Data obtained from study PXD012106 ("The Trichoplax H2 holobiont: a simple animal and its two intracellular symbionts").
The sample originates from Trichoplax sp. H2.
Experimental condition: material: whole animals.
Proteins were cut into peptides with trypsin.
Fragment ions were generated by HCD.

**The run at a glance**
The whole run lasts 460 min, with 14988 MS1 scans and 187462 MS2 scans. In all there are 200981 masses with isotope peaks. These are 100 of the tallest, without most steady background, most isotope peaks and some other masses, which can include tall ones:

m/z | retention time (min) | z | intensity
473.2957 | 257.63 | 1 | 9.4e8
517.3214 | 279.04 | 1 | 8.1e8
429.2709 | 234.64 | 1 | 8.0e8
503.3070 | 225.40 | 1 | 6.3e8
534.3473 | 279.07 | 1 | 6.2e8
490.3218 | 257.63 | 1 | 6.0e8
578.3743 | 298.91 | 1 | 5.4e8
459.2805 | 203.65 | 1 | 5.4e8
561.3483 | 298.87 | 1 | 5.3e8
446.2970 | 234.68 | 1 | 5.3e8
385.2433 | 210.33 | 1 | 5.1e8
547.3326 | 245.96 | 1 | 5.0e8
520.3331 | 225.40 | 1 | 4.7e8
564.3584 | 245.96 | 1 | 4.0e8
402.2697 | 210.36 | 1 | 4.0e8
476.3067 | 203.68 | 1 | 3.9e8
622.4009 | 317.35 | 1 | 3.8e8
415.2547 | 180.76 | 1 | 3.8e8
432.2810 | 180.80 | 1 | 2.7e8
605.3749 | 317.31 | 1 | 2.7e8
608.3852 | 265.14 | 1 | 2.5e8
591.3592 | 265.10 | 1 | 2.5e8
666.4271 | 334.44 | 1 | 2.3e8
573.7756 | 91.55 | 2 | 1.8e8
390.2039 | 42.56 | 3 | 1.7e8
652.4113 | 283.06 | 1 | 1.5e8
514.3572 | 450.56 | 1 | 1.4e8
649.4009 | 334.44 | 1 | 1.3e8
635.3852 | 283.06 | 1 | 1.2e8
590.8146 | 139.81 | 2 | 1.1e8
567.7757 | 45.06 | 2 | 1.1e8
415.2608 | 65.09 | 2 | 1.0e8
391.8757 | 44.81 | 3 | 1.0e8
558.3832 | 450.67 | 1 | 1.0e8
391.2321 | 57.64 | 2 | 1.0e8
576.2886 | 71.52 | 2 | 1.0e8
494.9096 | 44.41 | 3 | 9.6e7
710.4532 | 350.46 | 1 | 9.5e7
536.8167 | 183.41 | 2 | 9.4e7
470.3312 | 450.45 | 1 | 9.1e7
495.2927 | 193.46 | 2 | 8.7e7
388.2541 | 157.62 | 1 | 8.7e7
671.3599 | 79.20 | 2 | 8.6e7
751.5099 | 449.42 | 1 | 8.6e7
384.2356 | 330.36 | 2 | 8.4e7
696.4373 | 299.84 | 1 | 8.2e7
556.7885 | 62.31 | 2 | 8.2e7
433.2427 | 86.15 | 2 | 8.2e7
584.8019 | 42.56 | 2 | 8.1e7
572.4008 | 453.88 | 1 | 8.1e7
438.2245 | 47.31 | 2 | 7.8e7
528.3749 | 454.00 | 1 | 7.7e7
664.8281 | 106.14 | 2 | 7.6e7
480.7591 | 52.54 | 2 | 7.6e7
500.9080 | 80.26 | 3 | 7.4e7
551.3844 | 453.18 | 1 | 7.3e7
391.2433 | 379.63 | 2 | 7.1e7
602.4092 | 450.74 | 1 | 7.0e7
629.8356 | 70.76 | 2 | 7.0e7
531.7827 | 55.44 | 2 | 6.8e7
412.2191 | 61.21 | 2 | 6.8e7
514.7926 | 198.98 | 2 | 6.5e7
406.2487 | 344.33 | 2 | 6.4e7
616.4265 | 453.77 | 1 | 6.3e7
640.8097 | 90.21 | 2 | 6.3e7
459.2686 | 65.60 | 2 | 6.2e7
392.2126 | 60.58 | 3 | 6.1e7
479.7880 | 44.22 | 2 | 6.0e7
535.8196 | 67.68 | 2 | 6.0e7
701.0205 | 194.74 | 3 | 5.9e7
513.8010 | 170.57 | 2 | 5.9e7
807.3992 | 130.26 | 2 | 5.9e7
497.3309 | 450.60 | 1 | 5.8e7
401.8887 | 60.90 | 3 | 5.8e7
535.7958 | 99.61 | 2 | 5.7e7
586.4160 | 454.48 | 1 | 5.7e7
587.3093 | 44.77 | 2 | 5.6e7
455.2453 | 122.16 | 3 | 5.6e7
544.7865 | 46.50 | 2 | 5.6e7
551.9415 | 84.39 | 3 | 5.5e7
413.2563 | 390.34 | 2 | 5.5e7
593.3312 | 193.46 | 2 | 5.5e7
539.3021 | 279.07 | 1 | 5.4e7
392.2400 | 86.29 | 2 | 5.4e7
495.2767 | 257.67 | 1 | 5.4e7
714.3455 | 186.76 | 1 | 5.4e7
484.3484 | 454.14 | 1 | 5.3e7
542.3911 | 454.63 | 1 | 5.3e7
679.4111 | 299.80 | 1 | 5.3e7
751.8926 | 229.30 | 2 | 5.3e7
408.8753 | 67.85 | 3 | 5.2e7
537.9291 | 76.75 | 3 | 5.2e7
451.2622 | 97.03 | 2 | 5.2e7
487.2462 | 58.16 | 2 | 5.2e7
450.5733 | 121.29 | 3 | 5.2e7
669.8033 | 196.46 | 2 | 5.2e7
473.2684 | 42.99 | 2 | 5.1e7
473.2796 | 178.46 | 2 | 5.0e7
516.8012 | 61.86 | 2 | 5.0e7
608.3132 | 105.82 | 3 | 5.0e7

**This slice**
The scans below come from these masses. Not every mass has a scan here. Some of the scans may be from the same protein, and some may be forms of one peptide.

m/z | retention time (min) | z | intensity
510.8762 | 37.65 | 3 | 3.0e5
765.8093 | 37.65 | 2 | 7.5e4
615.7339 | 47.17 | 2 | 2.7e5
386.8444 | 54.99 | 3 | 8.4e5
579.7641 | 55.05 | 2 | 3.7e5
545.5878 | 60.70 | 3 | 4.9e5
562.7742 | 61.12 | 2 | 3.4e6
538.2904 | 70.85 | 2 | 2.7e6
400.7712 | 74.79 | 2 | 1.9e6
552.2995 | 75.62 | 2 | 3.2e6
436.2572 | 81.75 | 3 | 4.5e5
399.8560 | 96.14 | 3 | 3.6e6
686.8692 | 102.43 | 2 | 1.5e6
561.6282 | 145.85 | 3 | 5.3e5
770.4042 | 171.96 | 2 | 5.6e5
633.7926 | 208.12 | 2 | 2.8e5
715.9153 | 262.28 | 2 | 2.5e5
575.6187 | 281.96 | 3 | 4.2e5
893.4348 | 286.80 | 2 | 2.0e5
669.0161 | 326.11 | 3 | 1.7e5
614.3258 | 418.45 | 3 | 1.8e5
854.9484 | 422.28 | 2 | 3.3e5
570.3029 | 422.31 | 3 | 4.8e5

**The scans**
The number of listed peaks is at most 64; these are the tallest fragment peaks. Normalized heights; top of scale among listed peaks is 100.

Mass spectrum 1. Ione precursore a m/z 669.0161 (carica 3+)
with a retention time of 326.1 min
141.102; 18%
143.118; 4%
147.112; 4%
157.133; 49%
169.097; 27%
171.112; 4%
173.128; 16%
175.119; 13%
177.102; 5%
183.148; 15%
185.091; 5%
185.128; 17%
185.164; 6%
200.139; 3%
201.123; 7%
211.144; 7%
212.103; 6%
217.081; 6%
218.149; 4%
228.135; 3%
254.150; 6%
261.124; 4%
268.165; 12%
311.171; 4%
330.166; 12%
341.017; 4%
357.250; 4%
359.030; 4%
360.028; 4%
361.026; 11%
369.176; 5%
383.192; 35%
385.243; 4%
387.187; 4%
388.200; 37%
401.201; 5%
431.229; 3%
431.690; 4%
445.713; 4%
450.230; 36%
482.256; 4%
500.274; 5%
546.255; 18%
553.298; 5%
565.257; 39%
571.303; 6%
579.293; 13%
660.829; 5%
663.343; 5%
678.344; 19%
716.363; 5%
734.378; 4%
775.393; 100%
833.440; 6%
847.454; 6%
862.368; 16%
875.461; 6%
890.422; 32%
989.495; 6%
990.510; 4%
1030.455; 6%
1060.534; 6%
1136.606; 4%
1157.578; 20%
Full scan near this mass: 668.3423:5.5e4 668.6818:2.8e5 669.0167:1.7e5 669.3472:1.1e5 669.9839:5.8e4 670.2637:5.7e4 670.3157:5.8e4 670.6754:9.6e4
Match: unassigned

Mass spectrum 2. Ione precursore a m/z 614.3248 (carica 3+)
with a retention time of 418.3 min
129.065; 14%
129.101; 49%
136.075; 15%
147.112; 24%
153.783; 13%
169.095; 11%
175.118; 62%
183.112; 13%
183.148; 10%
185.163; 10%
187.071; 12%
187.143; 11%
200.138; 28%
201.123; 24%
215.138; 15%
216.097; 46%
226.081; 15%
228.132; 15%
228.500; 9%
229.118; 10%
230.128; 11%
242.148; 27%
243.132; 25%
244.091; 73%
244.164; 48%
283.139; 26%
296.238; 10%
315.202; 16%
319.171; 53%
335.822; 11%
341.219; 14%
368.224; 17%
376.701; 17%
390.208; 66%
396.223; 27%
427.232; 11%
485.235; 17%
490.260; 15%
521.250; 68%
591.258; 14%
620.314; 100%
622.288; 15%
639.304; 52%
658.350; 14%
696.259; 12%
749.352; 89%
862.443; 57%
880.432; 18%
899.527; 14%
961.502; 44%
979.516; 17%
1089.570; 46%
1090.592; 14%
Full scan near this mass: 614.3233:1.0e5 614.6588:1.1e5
Match: NEPANIIQVLEVMAGSR 0.99
From: Deoxyribonuclease TATDN1 (TRIADDRAFT_18571, B3RJU2, Trichoplax adhaerens)
Assignments:
129.065; 14% int. AG
129.101; 49% ?
136.075; 15% ?
147.112; 24% ?
153.783; 13% ?
169.095; 11% int. PA
175.118; 62% y1
183.112; 13% ?
183.148; 10% ?
185.163; 10% ?
187.071; 12% ?
187.143; 11% ?
200.138; 28% int. NI-CO
201.123; 24% int. EV-CO
215.138; 15% int. LE-CO
216.097; 46% a2
226.081; 15% b2-H2O
228.132; 15% int. NI
228.500; 9% ?
229.118; 10% int. EV
230.128; 11% ?
242.148; 27% int. IQ
243.132; 25% int. LE
244.091; 73% b2
244.164; 48% ?
283.139; 26% int. PAN
296.238; 10% ?
315.202; 16% ?
319.171; 53% y3
335.822; 11% ?
341.219; 14% int. NII
368.224; 17% ?
376.701; 17% ?
390.208; 66% y4
396.223; 27% int. PANI
427.232; 11% ?
485.235; 17% ?
490.260; 15% ?
521.250; 68% y5
591.258; 14% ?
620.314; 100% y6
622.288; 15% b6-NH3
639.304; 52% b6
658.350; 14% ?
696.259; 12% ?
749.352; 89% y7
862.443; 57% y8
880.432; 18% ?
899.527; 14% ?
961.502; 44% y9
979.516; 17% b9
1089.570; 46% y10
1090.592; 14% ?

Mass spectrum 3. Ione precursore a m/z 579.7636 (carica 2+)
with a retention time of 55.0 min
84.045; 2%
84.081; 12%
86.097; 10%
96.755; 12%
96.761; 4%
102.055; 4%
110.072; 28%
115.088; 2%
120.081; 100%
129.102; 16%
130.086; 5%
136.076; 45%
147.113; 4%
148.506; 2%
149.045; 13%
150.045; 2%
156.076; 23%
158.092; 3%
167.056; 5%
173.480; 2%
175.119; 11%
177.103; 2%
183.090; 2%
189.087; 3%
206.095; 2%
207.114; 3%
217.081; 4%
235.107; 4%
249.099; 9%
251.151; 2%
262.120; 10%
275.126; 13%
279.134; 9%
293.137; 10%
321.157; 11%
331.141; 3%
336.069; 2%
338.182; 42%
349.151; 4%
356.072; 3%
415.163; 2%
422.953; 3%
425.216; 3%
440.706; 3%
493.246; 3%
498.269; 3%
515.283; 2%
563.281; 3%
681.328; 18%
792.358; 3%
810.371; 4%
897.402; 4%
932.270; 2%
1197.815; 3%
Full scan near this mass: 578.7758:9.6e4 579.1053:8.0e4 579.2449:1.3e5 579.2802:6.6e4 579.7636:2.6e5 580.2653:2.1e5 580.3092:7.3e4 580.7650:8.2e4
Match: GGFSETSSLHH 0.99
From: Nuclear cap-binding protein subunit 2 (TRIADDRAFT_19119, B3RIE3, Trichoplax adhaerens)
Assignments:
84.045; 2% imm(E-H2O)
84.081; 12% ?
86.097; 10% imm(L/I)
96.755; 12% ?
96.761; 4% ?
102.055; 4% imm(E)
110.072; 28% imm(H)
115.088; 2% ?
120.081; 100% imm(F)
129.102; 16% ?
130.086; 5% ?
136.076; 45% ?
147.113; 4% ?
148.506; 2% ?
149.045; 13% ?
150.045; 2% ?
156.076; 23% y1
158.092; 3% ?
167.056; 5% ?
173.480; 2% ?
175.119; 11% ?
177.103; 2% ?
183.090; 2% ?
189.087; 3% int. TS
206.095; 2% ?
207.114; 3% int. FS-CO
217.081; 4% int. SE
235.107; 4% int. FS
249.099; 9% ?
251.151; 2% int. LH
262.120; 10% b3
275.126; 13% y2-H2O
279.134; 9% ?
293.137; 10% y2
321.157; 11% a4
331.141; 3% b4-H2O
336.069; 2% ?
338.182; 42% int. SLH
349.151; 4% b4
356.072; 3% ?
415.163; 2% ?
422.953; 3% ?
425.216; 3% int. SSLH
440.706; 3% ?
493.246; 3% y4
498.269; 3% ?
515.283; 2% ?
563.281; 3% ?
681.328; 18% y6
792.358; 3% y7-H2O
810.371; 4% y7
897.402; 4% y8
932.270; 2% ?
1197.815; 3% ?

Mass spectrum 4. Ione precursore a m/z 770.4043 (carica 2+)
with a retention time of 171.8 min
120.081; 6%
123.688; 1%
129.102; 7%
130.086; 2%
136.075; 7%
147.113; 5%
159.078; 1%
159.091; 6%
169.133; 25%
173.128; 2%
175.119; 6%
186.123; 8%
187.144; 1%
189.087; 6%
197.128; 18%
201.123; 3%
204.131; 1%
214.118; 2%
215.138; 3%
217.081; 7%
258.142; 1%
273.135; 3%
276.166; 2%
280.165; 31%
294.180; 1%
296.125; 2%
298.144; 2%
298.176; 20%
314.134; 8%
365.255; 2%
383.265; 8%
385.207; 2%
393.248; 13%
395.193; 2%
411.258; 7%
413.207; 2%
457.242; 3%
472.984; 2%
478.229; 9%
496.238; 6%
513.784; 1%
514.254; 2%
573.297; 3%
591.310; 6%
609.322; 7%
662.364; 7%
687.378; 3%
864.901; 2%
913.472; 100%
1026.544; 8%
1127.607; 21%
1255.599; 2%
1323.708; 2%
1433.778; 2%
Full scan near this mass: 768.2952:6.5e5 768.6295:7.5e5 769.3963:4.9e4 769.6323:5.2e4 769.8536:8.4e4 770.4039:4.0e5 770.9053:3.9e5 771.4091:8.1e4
Match: SEPVTIPEQSPLSR 0.99
From: mRNA-decapping enzyme C-terminal domain-containing protein (TRIADDRAFT_52443, B3RIL0, Trichoplax adhaerens)
Assignments:
120.081; 6% ?
123.688; 1% ?
129.102; 7% ?
130.086; 2% ?
136.075; 7% ?
147.113; 5% ?
159.078; 1% ?
159.091; 6% ?
169.133; 25% int. PV-CO
173.128; 2% int. VT-CO
175.119; 6% y1
186.123; 8% ?
187.144; 1% int. TI-CO
189.087; 6% a2
197.128; 18% int. PV
201.123; 3% int. VT
204.131; 1% ?
214.118; 2% ?
215.138; 3% int. TI
217.081; 7% b2
258.142; 1% ?
273.135; 3% ?
276.166; 2% ?
280.165; 31% int. PVT-H2O
294.180; 1% ?
296.125; 2% b3-H2O
298.144; 2% ?
298.176; 20% int. PVT
314.134; 8% b3
365.255; 2% ?
383.265; 8% ?
385.207; 2% a4
393.248; 13% ?
395.193; 2% b4-H2O
411.258; 7% int. PVTI
413.207; 2% b4
457.242; 3% y8 2+
472.984; 2% ?
478.229; 9% ?
496.238; 6% b5-H2O
513.784; 1% y9 2+
514.254; 2% b5
573.297; 3% ?
591.310; 6% ?
609.322; 7% b6-H2O
662.364; 7% y12 2+
687.378; 3% y6
864.901; 2% ?
913.472; 100% y8
1026.544; 8% y9
1127.607; 21% y10
1255.599; 2% ?
1323.708; 2% y12
1433.778; 2% ?

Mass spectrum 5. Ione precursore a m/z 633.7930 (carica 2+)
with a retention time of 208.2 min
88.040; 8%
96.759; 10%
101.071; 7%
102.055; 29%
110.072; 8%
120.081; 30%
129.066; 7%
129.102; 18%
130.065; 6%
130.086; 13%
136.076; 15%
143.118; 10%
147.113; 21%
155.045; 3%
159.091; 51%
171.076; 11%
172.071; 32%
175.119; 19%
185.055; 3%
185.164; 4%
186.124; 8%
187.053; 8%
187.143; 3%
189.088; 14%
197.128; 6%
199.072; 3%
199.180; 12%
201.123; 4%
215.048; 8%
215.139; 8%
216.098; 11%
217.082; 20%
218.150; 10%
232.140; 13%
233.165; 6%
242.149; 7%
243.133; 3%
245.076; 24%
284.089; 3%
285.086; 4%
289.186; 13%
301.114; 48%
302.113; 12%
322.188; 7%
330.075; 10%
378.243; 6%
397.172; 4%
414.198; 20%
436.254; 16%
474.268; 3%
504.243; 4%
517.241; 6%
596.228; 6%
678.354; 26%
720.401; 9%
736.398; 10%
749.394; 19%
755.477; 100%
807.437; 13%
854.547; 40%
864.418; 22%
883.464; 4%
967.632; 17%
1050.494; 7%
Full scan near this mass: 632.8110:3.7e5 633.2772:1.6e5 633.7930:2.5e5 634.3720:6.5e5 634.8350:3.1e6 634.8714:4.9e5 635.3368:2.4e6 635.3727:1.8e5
Match: TDWDAGFIEGR 0.99
From: Nuclear cap-binding protein subunit 2 (TRIADDRAFT_19119, B3RIE3, Trichoplax adhaerens)
Assignments:
88.040; 8% imm(D)
96.759; 10% ?
101.071; 7% ?
102.055; 29% imm(E)
110.072; 8% ?
120.081; 30% imm(F)
129.066; 7% ?
129.102; 18% ?
130.065; 6% ?
130.086; 13% ?
136.076; 15% ?
143.118; 10% ?
147.113; 21% ?
155.045; 3% ?
159.091; 51% imm(W)
171.076; 11% ?
172.071; 32% ?
175.119; 19% y1
185.055; 3% ?
185.164; 4% ?
186.124; 8% ?
187.053; 8% ?
187.143; 3% ?
189.088; 14% a2
197.128; 6% ?
199.072; 3% b2-H2O
199.180; 12% ?
201.123; 4% ?
215.048; 8% ?
215.139; 8% ?
216.098; 11% ?
217.082; 20% b2
218.150; 10% ?
232.140; 13% y2
233.165; 6% ?
242.149; 7% ?
243.133; 3% ?
245.076; 24% ?
284.089; 3% ?
285.086; 4% ?
289.186; 13% ?
301.114; 48% ?
302.113; 12% ?
322.188; 7% ?
330.075; 10% ?
378.243; 6% ?
397.172; 4% ?
414.198; 20% ?
436.254; 16% ?
474.268; 3% y4
504.243; 4% ?
517.241; 6% y9-NH3 2+
596.228; 6% ?
678.354; 26% y6
720.401; 9% ?
736.398; 10% ?
749.394; 19% y7
755.477; 100% ?
807.437; 13% ?
854.547; 40% ?
864.418; 22% y8
883.464; 4% ?
967.632; 17% ?
1050.494; 7% y9
Probably mixed in: NGEIVPVAITVR (2+, m/z 634.37): b2 172.071, b3 301.114, b4 414.198, y7 755.477, y8 854.547, y9 967.632

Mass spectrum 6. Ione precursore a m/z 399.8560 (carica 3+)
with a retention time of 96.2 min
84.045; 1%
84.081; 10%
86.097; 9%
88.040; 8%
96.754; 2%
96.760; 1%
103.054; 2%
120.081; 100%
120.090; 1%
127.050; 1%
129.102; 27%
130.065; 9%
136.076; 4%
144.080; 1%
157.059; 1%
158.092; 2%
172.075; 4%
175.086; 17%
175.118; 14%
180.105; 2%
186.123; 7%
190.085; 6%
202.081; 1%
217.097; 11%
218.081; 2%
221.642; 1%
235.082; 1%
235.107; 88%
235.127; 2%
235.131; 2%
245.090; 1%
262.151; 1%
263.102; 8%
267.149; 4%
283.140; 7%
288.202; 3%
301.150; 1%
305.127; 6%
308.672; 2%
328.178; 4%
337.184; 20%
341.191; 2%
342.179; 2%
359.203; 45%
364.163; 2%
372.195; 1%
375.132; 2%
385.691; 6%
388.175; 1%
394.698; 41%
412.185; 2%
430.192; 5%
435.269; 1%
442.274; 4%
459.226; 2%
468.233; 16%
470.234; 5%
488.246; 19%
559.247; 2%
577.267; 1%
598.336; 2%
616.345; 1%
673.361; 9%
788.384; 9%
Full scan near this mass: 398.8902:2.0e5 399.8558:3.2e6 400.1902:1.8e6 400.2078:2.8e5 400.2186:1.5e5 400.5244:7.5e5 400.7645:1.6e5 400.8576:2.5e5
Match: unassigned

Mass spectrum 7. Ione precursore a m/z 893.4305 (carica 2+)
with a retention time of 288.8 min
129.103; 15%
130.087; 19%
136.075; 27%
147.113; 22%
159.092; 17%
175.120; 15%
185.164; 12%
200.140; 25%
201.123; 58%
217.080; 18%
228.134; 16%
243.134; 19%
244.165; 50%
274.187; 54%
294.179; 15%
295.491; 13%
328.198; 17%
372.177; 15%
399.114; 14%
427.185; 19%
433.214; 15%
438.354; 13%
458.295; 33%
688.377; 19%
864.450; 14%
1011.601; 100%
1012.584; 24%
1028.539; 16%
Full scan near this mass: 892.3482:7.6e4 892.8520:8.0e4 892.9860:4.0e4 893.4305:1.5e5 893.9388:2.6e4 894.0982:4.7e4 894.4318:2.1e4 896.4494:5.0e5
Match: unidentified

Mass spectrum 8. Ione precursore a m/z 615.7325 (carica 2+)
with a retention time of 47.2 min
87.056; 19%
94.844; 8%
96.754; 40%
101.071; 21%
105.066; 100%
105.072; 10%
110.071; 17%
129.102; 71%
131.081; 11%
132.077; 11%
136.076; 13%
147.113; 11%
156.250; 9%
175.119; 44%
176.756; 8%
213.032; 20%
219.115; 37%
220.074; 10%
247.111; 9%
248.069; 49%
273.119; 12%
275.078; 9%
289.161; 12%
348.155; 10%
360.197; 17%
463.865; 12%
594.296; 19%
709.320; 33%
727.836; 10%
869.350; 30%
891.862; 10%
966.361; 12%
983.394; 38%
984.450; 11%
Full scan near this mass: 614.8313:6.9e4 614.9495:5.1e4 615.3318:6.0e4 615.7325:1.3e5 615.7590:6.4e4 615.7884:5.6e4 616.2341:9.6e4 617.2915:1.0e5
Match: SC(cam)NC(cam)DSFANR 0.99
From: EGF-like domain-containing protein (TRIADDRAFT_58343, B3S1M6, Trichoplax adhaerens)
Assignments:
87.056; 19% imm(N)
94.844; 8% ?
96.754; 40% ?
101.071; 21% ?
105.066; 100% ?
105.072; 10% ?
110.071; 17% ?
129.102; 71% ?
131.081; 11% ?
132.077; 11% ?
136.076; 13% ?
147.113; 11% ?
156.250; 9% ?
175.119; 44% y1
176.756; 8% ?
213.032; 20% ?
219.115; 37% ?
220.074; 10% a2
247.111; 9% ?
248.069; 49% b2
273.119; 12% ?
275.078; 9% ?
289.161; 12% y2
348.155; 10% ?
360.197; 17% y3
463.865; 12% ?
594.296; 19% y5
709.320; 33% y6
727.836; 10% ?
869.350; 30% y7
891.862; 10% ?
966.361; 12% y8-NH3
983.394; 38% y8
984.450; 11% ?

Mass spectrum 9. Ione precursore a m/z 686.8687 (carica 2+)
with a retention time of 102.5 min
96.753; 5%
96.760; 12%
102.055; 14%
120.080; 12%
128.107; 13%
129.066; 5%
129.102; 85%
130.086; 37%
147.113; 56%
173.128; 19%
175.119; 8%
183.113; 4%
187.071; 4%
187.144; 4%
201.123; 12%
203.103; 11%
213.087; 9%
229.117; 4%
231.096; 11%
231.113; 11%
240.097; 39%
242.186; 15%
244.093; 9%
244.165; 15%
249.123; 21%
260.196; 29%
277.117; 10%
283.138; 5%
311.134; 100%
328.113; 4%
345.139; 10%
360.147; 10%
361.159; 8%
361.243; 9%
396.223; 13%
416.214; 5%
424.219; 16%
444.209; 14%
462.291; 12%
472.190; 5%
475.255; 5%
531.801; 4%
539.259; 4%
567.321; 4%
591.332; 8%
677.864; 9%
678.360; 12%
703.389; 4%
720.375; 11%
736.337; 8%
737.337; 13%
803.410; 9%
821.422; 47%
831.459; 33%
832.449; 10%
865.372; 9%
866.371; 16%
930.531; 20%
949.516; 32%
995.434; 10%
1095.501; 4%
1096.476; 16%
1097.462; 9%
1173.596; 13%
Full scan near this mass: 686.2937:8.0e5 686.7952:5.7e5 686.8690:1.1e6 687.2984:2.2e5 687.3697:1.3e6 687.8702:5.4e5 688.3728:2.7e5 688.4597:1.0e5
Match: none found

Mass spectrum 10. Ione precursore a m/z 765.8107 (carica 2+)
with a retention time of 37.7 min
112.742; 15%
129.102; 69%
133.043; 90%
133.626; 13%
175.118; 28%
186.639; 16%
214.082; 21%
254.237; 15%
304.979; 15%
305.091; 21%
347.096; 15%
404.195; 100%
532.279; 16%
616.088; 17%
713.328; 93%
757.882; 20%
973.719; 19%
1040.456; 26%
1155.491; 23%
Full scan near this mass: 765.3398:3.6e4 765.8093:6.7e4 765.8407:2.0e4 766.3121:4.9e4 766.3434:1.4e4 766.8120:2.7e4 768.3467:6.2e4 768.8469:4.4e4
Match: SGC(cam)ADAC(cam)YNKPC(cam)K 0.90
From: EGF-like domain-containing protein (TRIADDRAFT_58343, B3S1M6, Trichoplax adhaerens)
Assignments:
112.742; 15% ?
129.102; 69% y1-H2O
133.043; 90% imm(C(cam))
133.626; 13% ?
175.118; 28% ?
186.639; 16% ?
214.082; 21% ?
254.237; 15% ?
304.979; 15% ?
305.091; 21% b3
347.096; 15% ?
404.195; 100% y3
532.279; 16% ?
616.088; 17% ?
713.328; 93% ?
757.882; 20% ?
973.719; 19% ?
1040.456; 26% y8
1155.491; 23% y9

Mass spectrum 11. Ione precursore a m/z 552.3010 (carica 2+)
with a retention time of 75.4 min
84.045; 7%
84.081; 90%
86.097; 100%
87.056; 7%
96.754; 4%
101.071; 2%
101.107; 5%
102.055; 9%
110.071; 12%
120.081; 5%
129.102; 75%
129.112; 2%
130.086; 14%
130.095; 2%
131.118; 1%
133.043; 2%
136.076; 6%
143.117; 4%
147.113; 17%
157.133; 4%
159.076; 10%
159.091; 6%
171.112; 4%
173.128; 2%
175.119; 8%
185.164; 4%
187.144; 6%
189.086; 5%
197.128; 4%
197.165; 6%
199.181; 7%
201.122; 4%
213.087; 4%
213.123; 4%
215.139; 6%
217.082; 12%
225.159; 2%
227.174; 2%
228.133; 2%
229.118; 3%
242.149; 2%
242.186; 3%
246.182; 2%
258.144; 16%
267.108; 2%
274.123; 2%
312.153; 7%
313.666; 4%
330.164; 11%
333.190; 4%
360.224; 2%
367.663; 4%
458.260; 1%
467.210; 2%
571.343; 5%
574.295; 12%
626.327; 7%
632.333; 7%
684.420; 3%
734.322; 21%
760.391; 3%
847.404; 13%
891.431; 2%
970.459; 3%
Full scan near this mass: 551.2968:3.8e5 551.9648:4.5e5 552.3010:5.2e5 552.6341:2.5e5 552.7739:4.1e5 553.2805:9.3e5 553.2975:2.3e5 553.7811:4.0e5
Match: none found
Some peaks fit a peptide that may have been co-isolated: KLSEIINTEHENVK (3+, m/z 551.96): y1 147.113, b2 242.186, y2 246.182, y3 360.224, b4 458.260, b5 571.343, y5 626.327, y8 970.459

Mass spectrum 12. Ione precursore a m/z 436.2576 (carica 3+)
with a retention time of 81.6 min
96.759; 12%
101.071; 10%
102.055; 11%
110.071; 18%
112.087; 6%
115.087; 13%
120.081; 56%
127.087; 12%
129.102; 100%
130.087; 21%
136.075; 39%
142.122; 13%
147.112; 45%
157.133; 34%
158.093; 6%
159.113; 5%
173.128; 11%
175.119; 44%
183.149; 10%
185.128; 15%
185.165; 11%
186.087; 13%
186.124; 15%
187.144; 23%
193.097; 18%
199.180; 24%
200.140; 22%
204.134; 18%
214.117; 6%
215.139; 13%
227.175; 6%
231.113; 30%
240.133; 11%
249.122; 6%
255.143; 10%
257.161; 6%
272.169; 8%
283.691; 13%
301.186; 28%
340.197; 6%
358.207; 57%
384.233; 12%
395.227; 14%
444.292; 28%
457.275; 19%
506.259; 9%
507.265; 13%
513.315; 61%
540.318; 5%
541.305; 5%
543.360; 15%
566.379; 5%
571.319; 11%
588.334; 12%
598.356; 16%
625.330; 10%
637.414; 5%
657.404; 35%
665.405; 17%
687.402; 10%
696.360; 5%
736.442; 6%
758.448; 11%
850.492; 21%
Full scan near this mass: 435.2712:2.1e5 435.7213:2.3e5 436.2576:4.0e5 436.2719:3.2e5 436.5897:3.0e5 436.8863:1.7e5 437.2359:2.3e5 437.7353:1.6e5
Match: NLRPIAANVGPGK 0.99
From: EGF-like domain-containing protein (TRIADDRAFT_58343, B3S1M6, Trichoplax adhaerens)
Assignments:
96.759; 12% ?
101.071; 10% ?
102.055; 11% ?
110.071; 18% ?
112.087; 6% imm(R-NH3)
115.087; 13% ?
120.081; 56% ?
127.087; 12% ?
129.102; 100% y1-H2O
130.087; 21% y1-NH3
136.075; 39% ?
142.122; 13% ?
147.112; 45% y1
157.133; 34% ?
158.093; 6% ?
159.113; 5% ?
173.128; 11% ?
175.119; 44% ?
183.149; 10% ?
185.128; 15% ?
185.165; 11% ?
186.087; 13% ?
186.124; 15% y2-H2O
187.144; 23% ?
193.097; 18% ?
199.180; 24% ?
200.140; 22% a2
204.134; 18% y2
214.117; 6% ?
215.139; 13% ?
227.175; 6% ?
231.113; 30% ?
240.133; 11% ?
249.122; 6% ?
255.143; 10% ?
257.161; 6% ?
272.169; 8% ?
283.691; 13% ?
301.186; 28% y3
340.197; 6% y4-H2O
358.207; 57% y4
384.233; 12% b3
395.227; 14% ?
444.292; 28% ?
457.275; 19% y5
506.259; 9% ?
507.265; 13% ?
513.315; 61% ?
540.318; 5% y11 2+
541.305; 5% ?
543.360; 15% ?
566.379; 5% ?
571.319; 11% y6
588.334; 12% ?
598.356; 16% ?
625.330; 10% y7-NH3
637.414; 5% a6
657.404; 35% ?
665.405; 17% b6
687.402; 10% ?
696.360; 5% y8-NH3
736.442; 6% b7
758.448; 11% ?
850.492; 21% b8
Probably mixed in: LTNVAVVR (2+, m/z 436.27): y1 175.119, b2 215.139, y4 444.292, y5 543.360, b6 598.356, y6 657.404, y7 758.448

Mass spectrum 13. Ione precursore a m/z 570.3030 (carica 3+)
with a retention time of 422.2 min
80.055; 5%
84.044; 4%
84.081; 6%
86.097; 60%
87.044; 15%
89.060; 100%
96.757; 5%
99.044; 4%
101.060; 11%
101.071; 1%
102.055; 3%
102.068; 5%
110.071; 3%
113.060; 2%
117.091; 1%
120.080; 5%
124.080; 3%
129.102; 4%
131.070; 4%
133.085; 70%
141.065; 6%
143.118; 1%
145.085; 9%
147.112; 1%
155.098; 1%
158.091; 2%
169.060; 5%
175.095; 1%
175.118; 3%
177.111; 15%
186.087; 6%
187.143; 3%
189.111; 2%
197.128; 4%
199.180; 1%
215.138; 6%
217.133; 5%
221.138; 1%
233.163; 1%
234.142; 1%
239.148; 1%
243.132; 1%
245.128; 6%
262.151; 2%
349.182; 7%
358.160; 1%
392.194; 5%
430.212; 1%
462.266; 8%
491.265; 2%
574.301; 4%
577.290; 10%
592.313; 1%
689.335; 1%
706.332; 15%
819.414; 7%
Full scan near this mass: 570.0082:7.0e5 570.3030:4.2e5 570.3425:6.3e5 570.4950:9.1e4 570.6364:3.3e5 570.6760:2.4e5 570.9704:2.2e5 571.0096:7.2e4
Match: ANPFFVTIIEDLSSR 0.99
From: Mediator of RNA polymerase II transcription subunit 15 (MED15, B3S4L1, Trichoplax adhaerens)
Assignments:
80.055; 5% ?
84.044; 4% imm(E-H2O)
84.081; 6% ?
86.097; 60% imm(L/I)
87.044; 15% ?
89.060; 100% ?
96.757; 5% ?
99.044; 4% ?
101.060; 11% ?
101.071; 1% ?
102.055; 3% imm(E)
102.068; 5% ?
110.071; 3% ?
113.060; 2% ?
117.091; 1% ?
120.080; 5% imm(F)
124.080; 3% ?
129.102; 4% ?
131.070; 4% ?
133.085; 70% ?
141.065; 6% ?
143.118; 1% ?
145.085; 9% ?
147.112; 1% ?
155.098; 1% ?
158.091; 2% a2
169.060; 5% b2-NH3
175.095; 1% y3 2+
175.118; 3% y1
177.111; 15% ?
186.087; 6% b2
187.143; 3% ?
189.111; 2% ?
197.128; 4% ?
199.180; 1% ?
215.138; 6% ?
217.133; 5% ?
221.138; 1% ?
233.163; 1% ?
234.142; 1% ?
239.148; 1% ?
243.132; 1% ?
245.128; 6% y2-NH3
262.151; 2% y2
349.182; 7% y3
358.160; 1% int. IED
392.194; 5% int. PFF
430.212; 1% b4
462.266; 8% y4
491.265; 2% int. PFFV
574.301; 4% ?
577.290; 10% y5
592.313; 1% int. PFFVT
689.335; 1% ?
706.332; 15% y6
819.414; 7% y7

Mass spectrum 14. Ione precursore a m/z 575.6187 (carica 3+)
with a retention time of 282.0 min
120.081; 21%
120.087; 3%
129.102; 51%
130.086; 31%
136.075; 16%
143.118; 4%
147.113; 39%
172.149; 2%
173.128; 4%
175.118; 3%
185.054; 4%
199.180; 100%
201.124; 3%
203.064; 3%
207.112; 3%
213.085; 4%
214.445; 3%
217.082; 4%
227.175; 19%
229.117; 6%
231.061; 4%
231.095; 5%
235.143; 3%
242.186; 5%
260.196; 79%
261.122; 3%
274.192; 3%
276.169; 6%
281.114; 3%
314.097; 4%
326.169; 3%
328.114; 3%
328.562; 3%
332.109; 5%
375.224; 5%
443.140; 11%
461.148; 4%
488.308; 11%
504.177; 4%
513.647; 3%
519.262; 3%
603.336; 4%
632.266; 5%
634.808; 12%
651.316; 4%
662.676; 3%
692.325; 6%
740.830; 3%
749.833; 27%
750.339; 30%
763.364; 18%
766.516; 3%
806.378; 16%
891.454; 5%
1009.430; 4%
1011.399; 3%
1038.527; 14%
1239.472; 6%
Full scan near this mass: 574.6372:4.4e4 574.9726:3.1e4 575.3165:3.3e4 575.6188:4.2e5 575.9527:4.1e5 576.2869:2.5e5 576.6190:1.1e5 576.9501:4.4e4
Match: no confident match

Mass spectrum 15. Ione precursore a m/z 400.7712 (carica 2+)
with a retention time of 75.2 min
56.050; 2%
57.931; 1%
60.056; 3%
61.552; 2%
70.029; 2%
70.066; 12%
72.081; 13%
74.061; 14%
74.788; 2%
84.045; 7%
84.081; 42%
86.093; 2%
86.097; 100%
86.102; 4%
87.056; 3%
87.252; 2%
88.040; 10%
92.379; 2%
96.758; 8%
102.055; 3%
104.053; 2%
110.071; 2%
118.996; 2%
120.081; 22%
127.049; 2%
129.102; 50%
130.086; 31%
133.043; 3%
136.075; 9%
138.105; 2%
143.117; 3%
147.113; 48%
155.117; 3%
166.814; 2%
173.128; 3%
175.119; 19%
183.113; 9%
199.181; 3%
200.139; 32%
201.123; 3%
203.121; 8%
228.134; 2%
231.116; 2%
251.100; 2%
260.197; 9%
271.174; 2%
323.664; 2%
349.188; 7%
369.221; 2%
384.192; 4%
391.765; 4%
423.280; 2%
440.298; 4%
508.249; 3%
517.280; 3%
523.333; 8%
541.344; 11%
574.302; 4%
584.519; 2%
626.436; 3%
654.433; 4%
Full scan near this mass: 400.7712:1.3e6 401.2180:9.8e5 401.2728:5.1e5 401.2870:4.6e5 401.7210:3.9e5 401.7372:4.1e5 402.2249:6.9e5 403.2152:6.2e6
Match: unidentified

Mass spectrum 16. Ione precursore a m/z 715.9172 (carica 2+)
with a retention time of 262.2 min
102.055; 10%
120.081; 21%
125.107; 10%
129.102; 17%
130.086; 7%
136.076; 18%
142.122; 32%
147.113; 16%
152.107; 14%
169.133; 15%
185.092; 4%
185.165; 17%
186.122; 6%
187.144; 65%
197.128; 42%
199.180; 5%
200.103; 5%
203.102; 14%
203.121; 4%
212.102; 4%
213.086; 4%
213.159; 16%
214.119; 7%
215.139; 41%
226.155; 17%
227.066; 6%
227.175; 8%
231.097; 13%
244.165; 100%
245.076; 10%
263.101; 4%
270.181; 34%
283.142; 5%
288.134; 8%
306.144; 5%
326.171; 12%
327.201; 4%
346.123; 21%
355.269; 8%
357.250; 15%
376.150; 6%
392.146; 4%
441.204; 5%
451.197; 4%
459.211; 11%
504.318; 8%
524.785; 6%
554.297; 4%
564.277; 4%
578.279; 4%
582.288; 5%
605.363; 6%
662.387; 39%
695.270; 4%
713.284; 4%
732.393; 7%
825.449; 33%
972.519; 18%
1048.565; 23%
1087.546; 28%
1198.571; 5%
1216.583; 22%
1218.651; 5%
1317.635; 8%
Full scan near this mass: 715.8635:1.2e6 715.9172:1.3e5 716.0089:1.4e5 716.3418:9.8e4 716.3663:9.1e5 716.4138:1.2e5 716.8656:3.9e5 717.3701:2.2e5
Match: VLGLPANTILEYK 0.90
From: EIF-4F 25 kDa subunit (TRIADDRAFT_52187, B3RM04, Trichoplax adhaerens)
Assignments:
102.055; 10% imm(E)
120.081; 21% ?
125.107; 10% ?
129.102; 17% y1-H2O
130.086; 7% y1-NH3
136.076; 18% imm(Y)
142.122; 32% ?
147.113; 16% y1
152.107; 14% ?
169.133; 15% ?
185.092; 4% ?
185.165; 17% a2
186.122; 6% ?
187.144; 65% ?
197.128; 42% ?
199.180; 5% ?
200.103; 5% ?
203.102; 14% ?
203.121; 4% ?
212.102; 4% ?
213.086; 4% ?
213.159; 16% b2
214.119; 7% ?
215.139; 41% ?
226.155; 17% ?
227.066; 6% ?
227.175; 8% ?
231.097; 13% ?
244.165; 100% ?
245.076; 10% ?
263.101; 4% ?
270.181; 34% b3
283.142; 5% ?
288.134; 8% ?
306.144; 5% ?
326.171; 12% ?
327.201; 4% ?
346.123; 21% ?
355.269; 8% ?
357.250; 15% ?
376.150; 6% ?
392.146; 4% ?
441.204; 5% ?
451.197; 4% ?
459.211; 11% ?
504.318; 8% ?
524.785; 6% y9 2+
554.297; 4% ?
564.277; 4% ?
578.279; 4% ?
582.288; 5% ?
605.363; 6% ?
662.387; 39% ?
695.270; 4% ?
713.284; 4% ?
732.393; 7% ?
825.449; 33% ?
972.519; 18% ?
1048.565; 23% y9
1087.546; 28% ?
1198.571; 5% ?
1216.583; 22% ?
1218.651; 5% ?
1317.635; 8% ?
Probably mixed in: LTEDFYGTFLPK (2+, m/z 715.86): b2 215.139, y2 244.165, y3 357.250, b4 459.211, y4 504.318, y5 605.363, y6 662.387, y7 825.449, y8 972.519, y9 1087.546, y10 1216.583, y11 1317.635

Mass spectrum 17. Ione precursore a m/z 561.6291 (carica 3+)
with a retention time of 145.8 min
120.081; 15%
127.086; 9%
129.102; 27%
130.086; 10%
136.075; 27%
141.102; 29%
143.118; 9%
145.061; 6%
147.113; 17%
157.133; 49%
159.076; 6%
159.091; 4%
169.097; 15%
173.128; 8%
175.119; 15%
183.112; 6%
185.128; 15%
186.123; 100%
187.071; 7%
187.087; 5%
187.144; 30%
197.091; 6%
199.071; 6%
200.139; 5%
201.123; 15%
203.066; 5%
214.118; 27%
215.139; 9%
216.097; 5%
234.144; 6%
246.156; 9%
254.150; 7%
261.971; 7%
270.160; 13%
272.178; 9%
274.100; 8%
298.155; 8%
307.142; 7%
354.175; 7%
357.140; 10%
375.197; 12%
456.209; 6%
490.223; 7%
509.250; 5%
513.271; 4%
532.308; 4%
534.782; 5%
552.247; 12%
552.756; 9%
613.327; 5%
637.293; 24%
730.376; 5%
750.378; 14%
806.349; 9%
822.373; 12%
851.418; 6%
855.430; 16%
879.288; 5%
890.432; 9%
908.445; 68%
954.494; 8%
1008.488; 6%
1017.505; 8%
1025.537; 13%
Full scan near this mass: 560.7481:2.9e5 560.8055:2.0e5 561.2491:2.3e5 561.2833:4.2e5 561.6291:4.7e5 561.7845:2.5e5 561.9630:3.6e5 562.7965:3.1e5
Match: ALSDATVAVGEHALNSK 0.99
From: EIF-4F 25 kDa subunit (TRIADDRAFT_52187, B3RM04, Trichoplax adhaerens)
Assignments:
120.081; 15% ?
127.086; 9% ?
129.102; 27% y1-H2O
130.086; 10% y1-NH3
136.075; 27% ?
141.102; 29% ?
143.118; 9% ?
145.061; 6% ?
147.113; 17% y1
157.133; 49% a2
159.076; 6% ?
159.091; 4% ?
169.097; 15% ?
173.128; 8% ?
175.119; 15% ?
183.112; 6% ?
185.128; 15% b2
186.123; 100% ?
187.071; 7% ?
187.087; 5% ?
187.144; 30% ?
197.091; 6% ?
199.071; 6% ?
200.139; 5% ?
201.123; 15% ?
203.066; 5% ?
214.118; 27% ?
215.139; 9% ?
216.097; 5% ?
234.144; 6% y2
246.156; 9% ?
254.150; 7% b3-H2O
261.971; 7% ?
270.160; 13% ?
272.178; 9% ?
274.100; 8% ?
298.155; 8% ?
307.142; 7% ?
354.175; 7% ?
357.140; 10% ?
375.197; 12% ?
456.209; 6% ?
490.223; 7% ?
509.250; 5% ?
513.271; 4% y10 2+
532.308; 4% y5
534.782; 5% ?
552.247; 12% ?
552.756; 9% ?
613.327; 5% y12 2+
637.293; 24% ?
730.376; 5% ?
750.378; 14% ?
806.349; 9% ?
822.373; 12% ?
851.418; 6% ?
855.430; 16% y8
879.288; 5% ?
890.432; 9% ?
908.445; 68% ?
954.494; 8% y9
1008.488; 6% ?
1017.505; 8% ?
1025.537; 13% y10
Probably mixed in: NVGTIFDEAR (2+, m/z 561.28): y1 175.119, b2 214.118, y2 246.156, y3 375.197, y4 490.223, y5 637.293, y6 750.378, y7 851.418, y8 908.445

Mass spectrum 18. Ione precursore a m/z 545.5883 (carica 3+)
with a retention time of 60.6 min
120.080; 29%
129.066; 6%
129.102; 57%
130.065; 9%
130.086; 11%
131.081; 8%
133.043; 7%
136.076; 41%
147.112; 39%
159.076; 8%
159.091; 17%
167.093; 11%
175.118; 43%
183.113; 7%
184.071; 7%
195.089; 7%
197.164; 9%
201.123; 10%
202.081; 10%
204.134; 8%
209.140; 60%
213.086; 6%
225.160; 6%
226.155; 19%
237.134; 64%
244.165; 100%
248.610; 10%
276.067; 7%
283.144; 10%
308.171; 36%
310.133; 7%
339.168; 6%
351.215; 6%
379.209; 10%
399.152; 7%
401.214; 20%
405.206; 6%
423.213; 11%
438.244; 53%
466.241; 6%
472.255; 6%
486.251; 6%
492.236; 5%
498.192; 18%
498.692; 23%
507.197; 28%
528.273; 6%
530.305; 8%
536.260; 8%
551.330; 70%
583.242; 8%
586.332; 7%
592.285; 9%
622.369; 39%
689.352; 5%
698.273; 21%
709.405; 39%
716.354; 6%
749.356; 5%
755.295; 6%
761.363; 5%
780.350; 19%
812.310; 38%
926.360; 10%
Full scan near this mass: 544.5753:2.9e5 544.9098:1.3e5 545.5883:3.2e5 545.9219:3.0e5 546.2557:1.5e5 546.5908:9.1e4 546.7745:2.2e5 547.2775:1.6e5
Match: HVWC(cam)DGGNSALGHPK 0.99
From: Zinc finger CHCC-type domain-containing protein (TRIADDRAFT_17646, B3RVH3, Trichoplax adhaerens)
Assignments:
120.080; 29% ?
129.066; 6% ?
129.102; 57% y1-H2O
130.065; 9% ?
130.086; 11% y1-NH3
131.081; 8% int. SA-CO
133.043; 7% imm(C(cam))
136.076; 41% ?
147.112; 39% y1
159.076; 8% int. SA
159.091; 17% imm(W)
167.093; 11% int. GH-CO
175.118; 43% ?
183.113; 7% ?
184.071; 7% int. NS-H2O
195.089; 7% int. GH
197.164; 9% ?
201.123; 10% ?
202.081; 10% int. NS
204.134; 8% ?
209.140; 60% a2
213.086; 6% ?
225.160; 6% ?
226.155; 19% y2-H2O
237.134; 64% b2
244.165; 100% y2
248.610; 10% ?
276.067; 7% int. C(cam)D
283.144; 10% ?
308.171; 36% int. LGH
310.133; 7% ?
339.168; 6% ?
351.215; 6% ?
379.209; 10% int. ALGH
399.152; 7% ?
401.214; 20% ?
405.206; 6% b3-H2O
423.213; 11% b3
438.244; 53% y4
466.241; 6% ?
472.255; 6% ?
486.251; 6% ?
492.236; 5% ?
498.192; 18% b9-H2O 2+
498.692; 23% b9-NH3 2+
507.197; 28% b9 2+
528.273; 6% ?
530.305; 8% ?
536.260; 8% ?
551.330; 70% y5
583.242; 8% b4
586.332; 7% ?
592.285; 9% ?
622.369; 39% y6
689.352; 5% ?
698.273; 21% b5
709.405; 39% y7
716.354; 6% ?
749.356; 5% y14 2+
755.295; 6% b6
761.363; 5% ?
780.350; 19% ?
812.310; 38% b7
926.360; 10% b8

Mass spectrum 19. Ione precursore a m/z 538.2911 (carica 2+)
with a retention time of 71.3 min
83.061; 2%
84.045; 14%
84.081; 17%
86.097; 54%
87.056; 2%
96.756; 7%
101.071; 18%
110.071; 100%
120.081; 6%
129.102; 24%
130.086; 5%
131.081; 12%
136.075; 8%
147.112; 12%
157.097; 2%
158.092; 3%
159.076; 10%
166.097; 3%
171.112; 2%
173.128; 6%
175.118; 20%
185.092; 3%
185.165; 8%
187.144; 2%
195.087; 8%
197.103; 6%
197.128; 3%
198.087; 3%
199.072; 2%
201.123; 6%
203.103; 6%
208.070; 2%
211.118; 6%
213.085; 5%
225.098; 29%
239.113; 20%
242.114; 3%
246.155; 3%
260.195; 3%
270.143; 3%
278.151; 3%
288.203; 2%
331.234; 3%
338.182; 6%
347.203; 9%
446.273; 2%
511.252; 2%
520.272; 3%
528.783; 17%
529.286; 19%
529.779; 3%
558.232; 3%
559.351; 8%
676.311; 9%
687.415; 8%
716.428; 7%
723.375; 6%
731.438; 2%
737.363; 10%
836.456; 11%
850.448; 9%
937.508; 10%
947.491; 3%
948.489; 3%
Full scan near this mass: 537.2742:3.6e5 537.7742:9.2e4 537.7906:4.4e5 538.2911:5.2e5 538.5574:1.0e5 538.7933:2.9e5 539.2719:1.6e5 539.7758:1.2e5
Match: SATEQLVTAR 0.99
From: EIF-4F 25 kDa subunit (TRIADDRAFT_52187, B3RM04, Trichoplax adhaerens)
Assignments:
83.061; 2% ?
84.045; 14% imm(E-H2O)
84.081; 17% ?
86.097; 54% imm(L/I)
87.056; 2% ?
96.756; 7% ?
101.071; 18% imm(Q)
110.071; 100% ?
120.081; 6% ?
129.102; 24% ?
130.086; 5% ?
131.081; 12% a2
136.075; 8% ?
147.112; 12% ?
157.097; 2% ?
158.092; 3% y1-NH3
159.076; 10% b2
166.097; 3% ?
171.112; 2% ?
173.128; 6% ?
175.118; 20% y1
185.092; 3% ?
185.165; 8% ?
187.144; 2% ?
195.087; 8% ?
197.103; 6% ?
197.128; 3% ?
198.087; 3% ?
199.072; 2% ?
201.123; 6% ?
203.103; 6% ?
208.070; 2% ?
211.118; 6% ?
213.085; 5% ?
225.098; 29% ?
239.113; 20% ?
242.114; 3% b3-H2O
246.155; 3% y2
260.195; 3% ?
270.143; 3% ?
278.151; 3% ?
288.203; 2% ?
331.234; 3% ?
338.182; 6% ?
347.203; 9% y3
446.273; 2% y4
511.252; 2% ?
520.272; 3% ?
528.783; 17% ?
529.286; 19% prec-H2O 2+
529.779; 3% prec-NH3 2+
558.232; 3% ?
559.351; 8% y5
676.311; 9% ?
687.415; 8% y6
716.428; 7% ?
723.375; 6% ?
731.438; 2% ?
737.363; 10% ?
836.456; 11% ?
850.448; 9% ?
937.508; 10% ?
947.491; 3% ?
948.489; 3% ?

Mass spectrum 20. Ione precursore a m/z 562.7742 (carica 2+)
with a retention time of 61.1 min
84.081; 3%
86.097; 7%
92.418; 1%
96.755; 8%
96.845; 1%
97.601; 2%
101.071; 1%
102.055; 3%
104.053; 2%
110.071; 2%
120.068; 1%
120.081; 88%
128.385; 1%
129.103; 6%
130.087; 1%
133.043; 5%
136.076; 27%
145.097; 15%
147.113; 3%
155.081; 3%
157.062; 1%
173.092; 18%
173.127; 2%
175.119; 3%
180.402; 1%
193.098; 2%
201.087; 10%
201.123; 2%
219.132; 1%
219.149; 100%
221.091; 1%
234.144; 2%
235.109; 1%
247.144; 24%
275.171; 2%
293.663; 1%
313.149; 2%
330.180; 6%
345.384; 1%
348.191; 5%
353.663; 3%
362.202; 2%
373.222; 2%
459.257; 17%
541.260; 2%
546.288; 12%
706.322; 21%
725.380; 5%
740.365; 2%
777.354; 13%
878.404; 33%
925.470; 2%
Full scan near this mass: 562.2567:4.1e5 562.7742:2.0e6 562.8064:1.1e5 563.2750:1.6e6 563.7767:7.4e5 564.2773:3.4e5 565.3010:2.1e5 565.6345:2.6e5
Match: FVTAC(cam)SPSGAK 0.99
From: Ectonucleoside triphosphate diphosphohydrolase 5 (TRIADDRAFT_61888, B3SC91, Trichoplax adhaerens)
Assignments:
84.081; 3% imm(K-NH3)
86.097; 7% ?
92.418; 1% ?
96.755; 8% ?
96.845; 1% ?
97.601; 2% ?
101.071; 1% ?
102.055; 3% ?
104.053; 2% ?
110.071; 2% ?
120.068; 1% ?
120.081; 88% imm(F)
128.385; 1% ?
129.103; 6% y1-H2O
130.087; 1% y1-NH3
133.043; 5% imm(C(cam))
136.076; 27% ?
145.097; 15% int. TA-CO
147.113; 3% y1
155.081; 3% int. TA-H2O
157.062; 1% ?
173.092; 18% int. TA
173.127; 2% ?
175.119; 3% ?
180.402; 1% ?
193.098; 2% ?
201.087; 10% ?
201.123; 2% y2-NH3
219.132; 1% ?
219.149; 100% a2
221.091; 1% ?
234.144; 2% ?
235.109; 1% ?
247.144; 24% b2
275.171; 2% y3
293.663; 1% ?
313.149; 2% int. PSGA
330.180; 6% b3-H2O
345.384; 1% ?
348.191; 5% b3
353.663; 3% y7 2+
362.202; 2% y4
373.222; 2% ?
459.257; 17% y5
541.260; 2% ?
546.288; 12% y6
706.322; 21% y7
725.380; 5% ?
740.365; 2% ?
777.354; 13% y8
878.404; 33% y9
925.470; 2% ?

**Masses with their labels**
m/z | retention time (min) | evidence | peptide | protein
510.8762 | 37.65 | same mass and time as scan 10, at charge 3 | SGC(cam)ADAC(cam)YNKPC(cam)K | EGF-like domain-containing protein (B3S1M6)
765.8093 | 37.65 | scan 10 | SGC(cam)ADAC(cam)YNKPC(cam)K | EGF-like domain-containing protein (B3S1M6)
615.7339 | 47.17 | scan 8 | SC(cam)NC(cam)DSFANR | EGF-like domain-containing protein (B3S1M6)
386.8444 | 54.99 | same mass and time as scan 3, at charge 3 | GGFSETSSLHH | Nuclear cap-binding protein subunit 2 (B3RIE3)
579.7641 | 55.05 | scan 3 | GGFSETSSLHH | Nuclear cap-binding protein subunit 2 (B3RIE3)
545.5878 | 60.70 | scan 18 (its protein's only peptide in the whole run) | HVWC(cam)DGGNSALGHPK | Zinc finger CHCC-type domain-containing protein (B3RVH3) (rests on one peptide)
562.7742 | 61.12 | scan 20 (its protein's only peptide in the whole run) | FVTAC(cam)SPSGAK | Ectonucleoside triphosphate diphosphohydrolase 5 (B3SC91) (rests on one peptide)
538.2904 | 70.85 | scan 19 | SATEQLVTAR | EIF-4F 25 kDa subunit (B3RM04)
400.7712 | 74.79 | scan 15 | no label | -
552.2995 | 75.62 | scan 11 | no label | -
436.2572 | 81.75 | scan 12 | NLRPIAANVGPGK | EGF-like domain-containing protein (B3S1M6)
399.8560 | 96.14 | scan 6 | no label | -
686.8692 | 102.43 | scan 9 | no label | -
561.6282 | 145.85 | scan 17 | ALSDATVAVGEHALNSK | EIF-4F 25 kDa subunit (B3RM04)
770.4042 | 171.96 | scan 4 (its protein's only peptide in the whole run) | SEPVTIPEQSPLSR | mRNA-decapping enzyme C-terminal domain-containing protein (B3RIL0) (rests on one peptide)
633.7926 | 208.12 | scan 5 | TDWDAGFIEGR | Nuclear cap-binding protein subunit 2 (B3RIE3)
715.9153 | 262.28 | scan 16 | VLGLPANTILEYK | EIF-4F 25 kDa subunit (B3RM04)
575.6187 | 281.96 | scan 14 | no label | -
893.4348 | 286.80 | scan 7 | no label | -
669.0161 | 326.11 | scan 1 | no label | -
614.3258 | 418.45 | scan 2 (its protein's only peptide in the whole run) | NEPANIIQVLEVMAGSR | Deoxyribonuclease TATDN1 (B3RJU2) (rests on one peptide)
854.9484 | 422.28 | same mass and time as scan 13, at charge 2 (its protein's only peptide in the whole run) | ANPFFVTIIEDLSSR | MED15 (rests on one peptide)
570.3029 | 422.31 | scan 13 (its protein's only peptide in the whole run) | ANPFFVTIIEDLSSR | MED15 (rests on one peptide)

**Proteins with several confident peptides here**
- Scans 3 and 5: 2 peptides of Nuclear cap-binding protein subunit 2 (TRIADDRAFT_19119, B3RIE3, Trichoplax adhaerens). These scans cover residues 110-120 and 153-163 of its 163 residues.
- Scans 8, 10 and 12: 3 peptides of EGF-like domain-containing protein (TRIADDRAFT_58343, B3S1M6, Trichoplax adhaerens). These scans cover residues 452-464, 559-568 and 789-801 of its 1127 residues.
- Scans 16, 17 and 19: 3 peptides of EIF-4F 25 kDa subunit (TRIADDRAFT_52187, B3RM04, Trichoplax adhaerens). These scans cover residues 27-43, 170-179 and 187-199 of its 225 residues.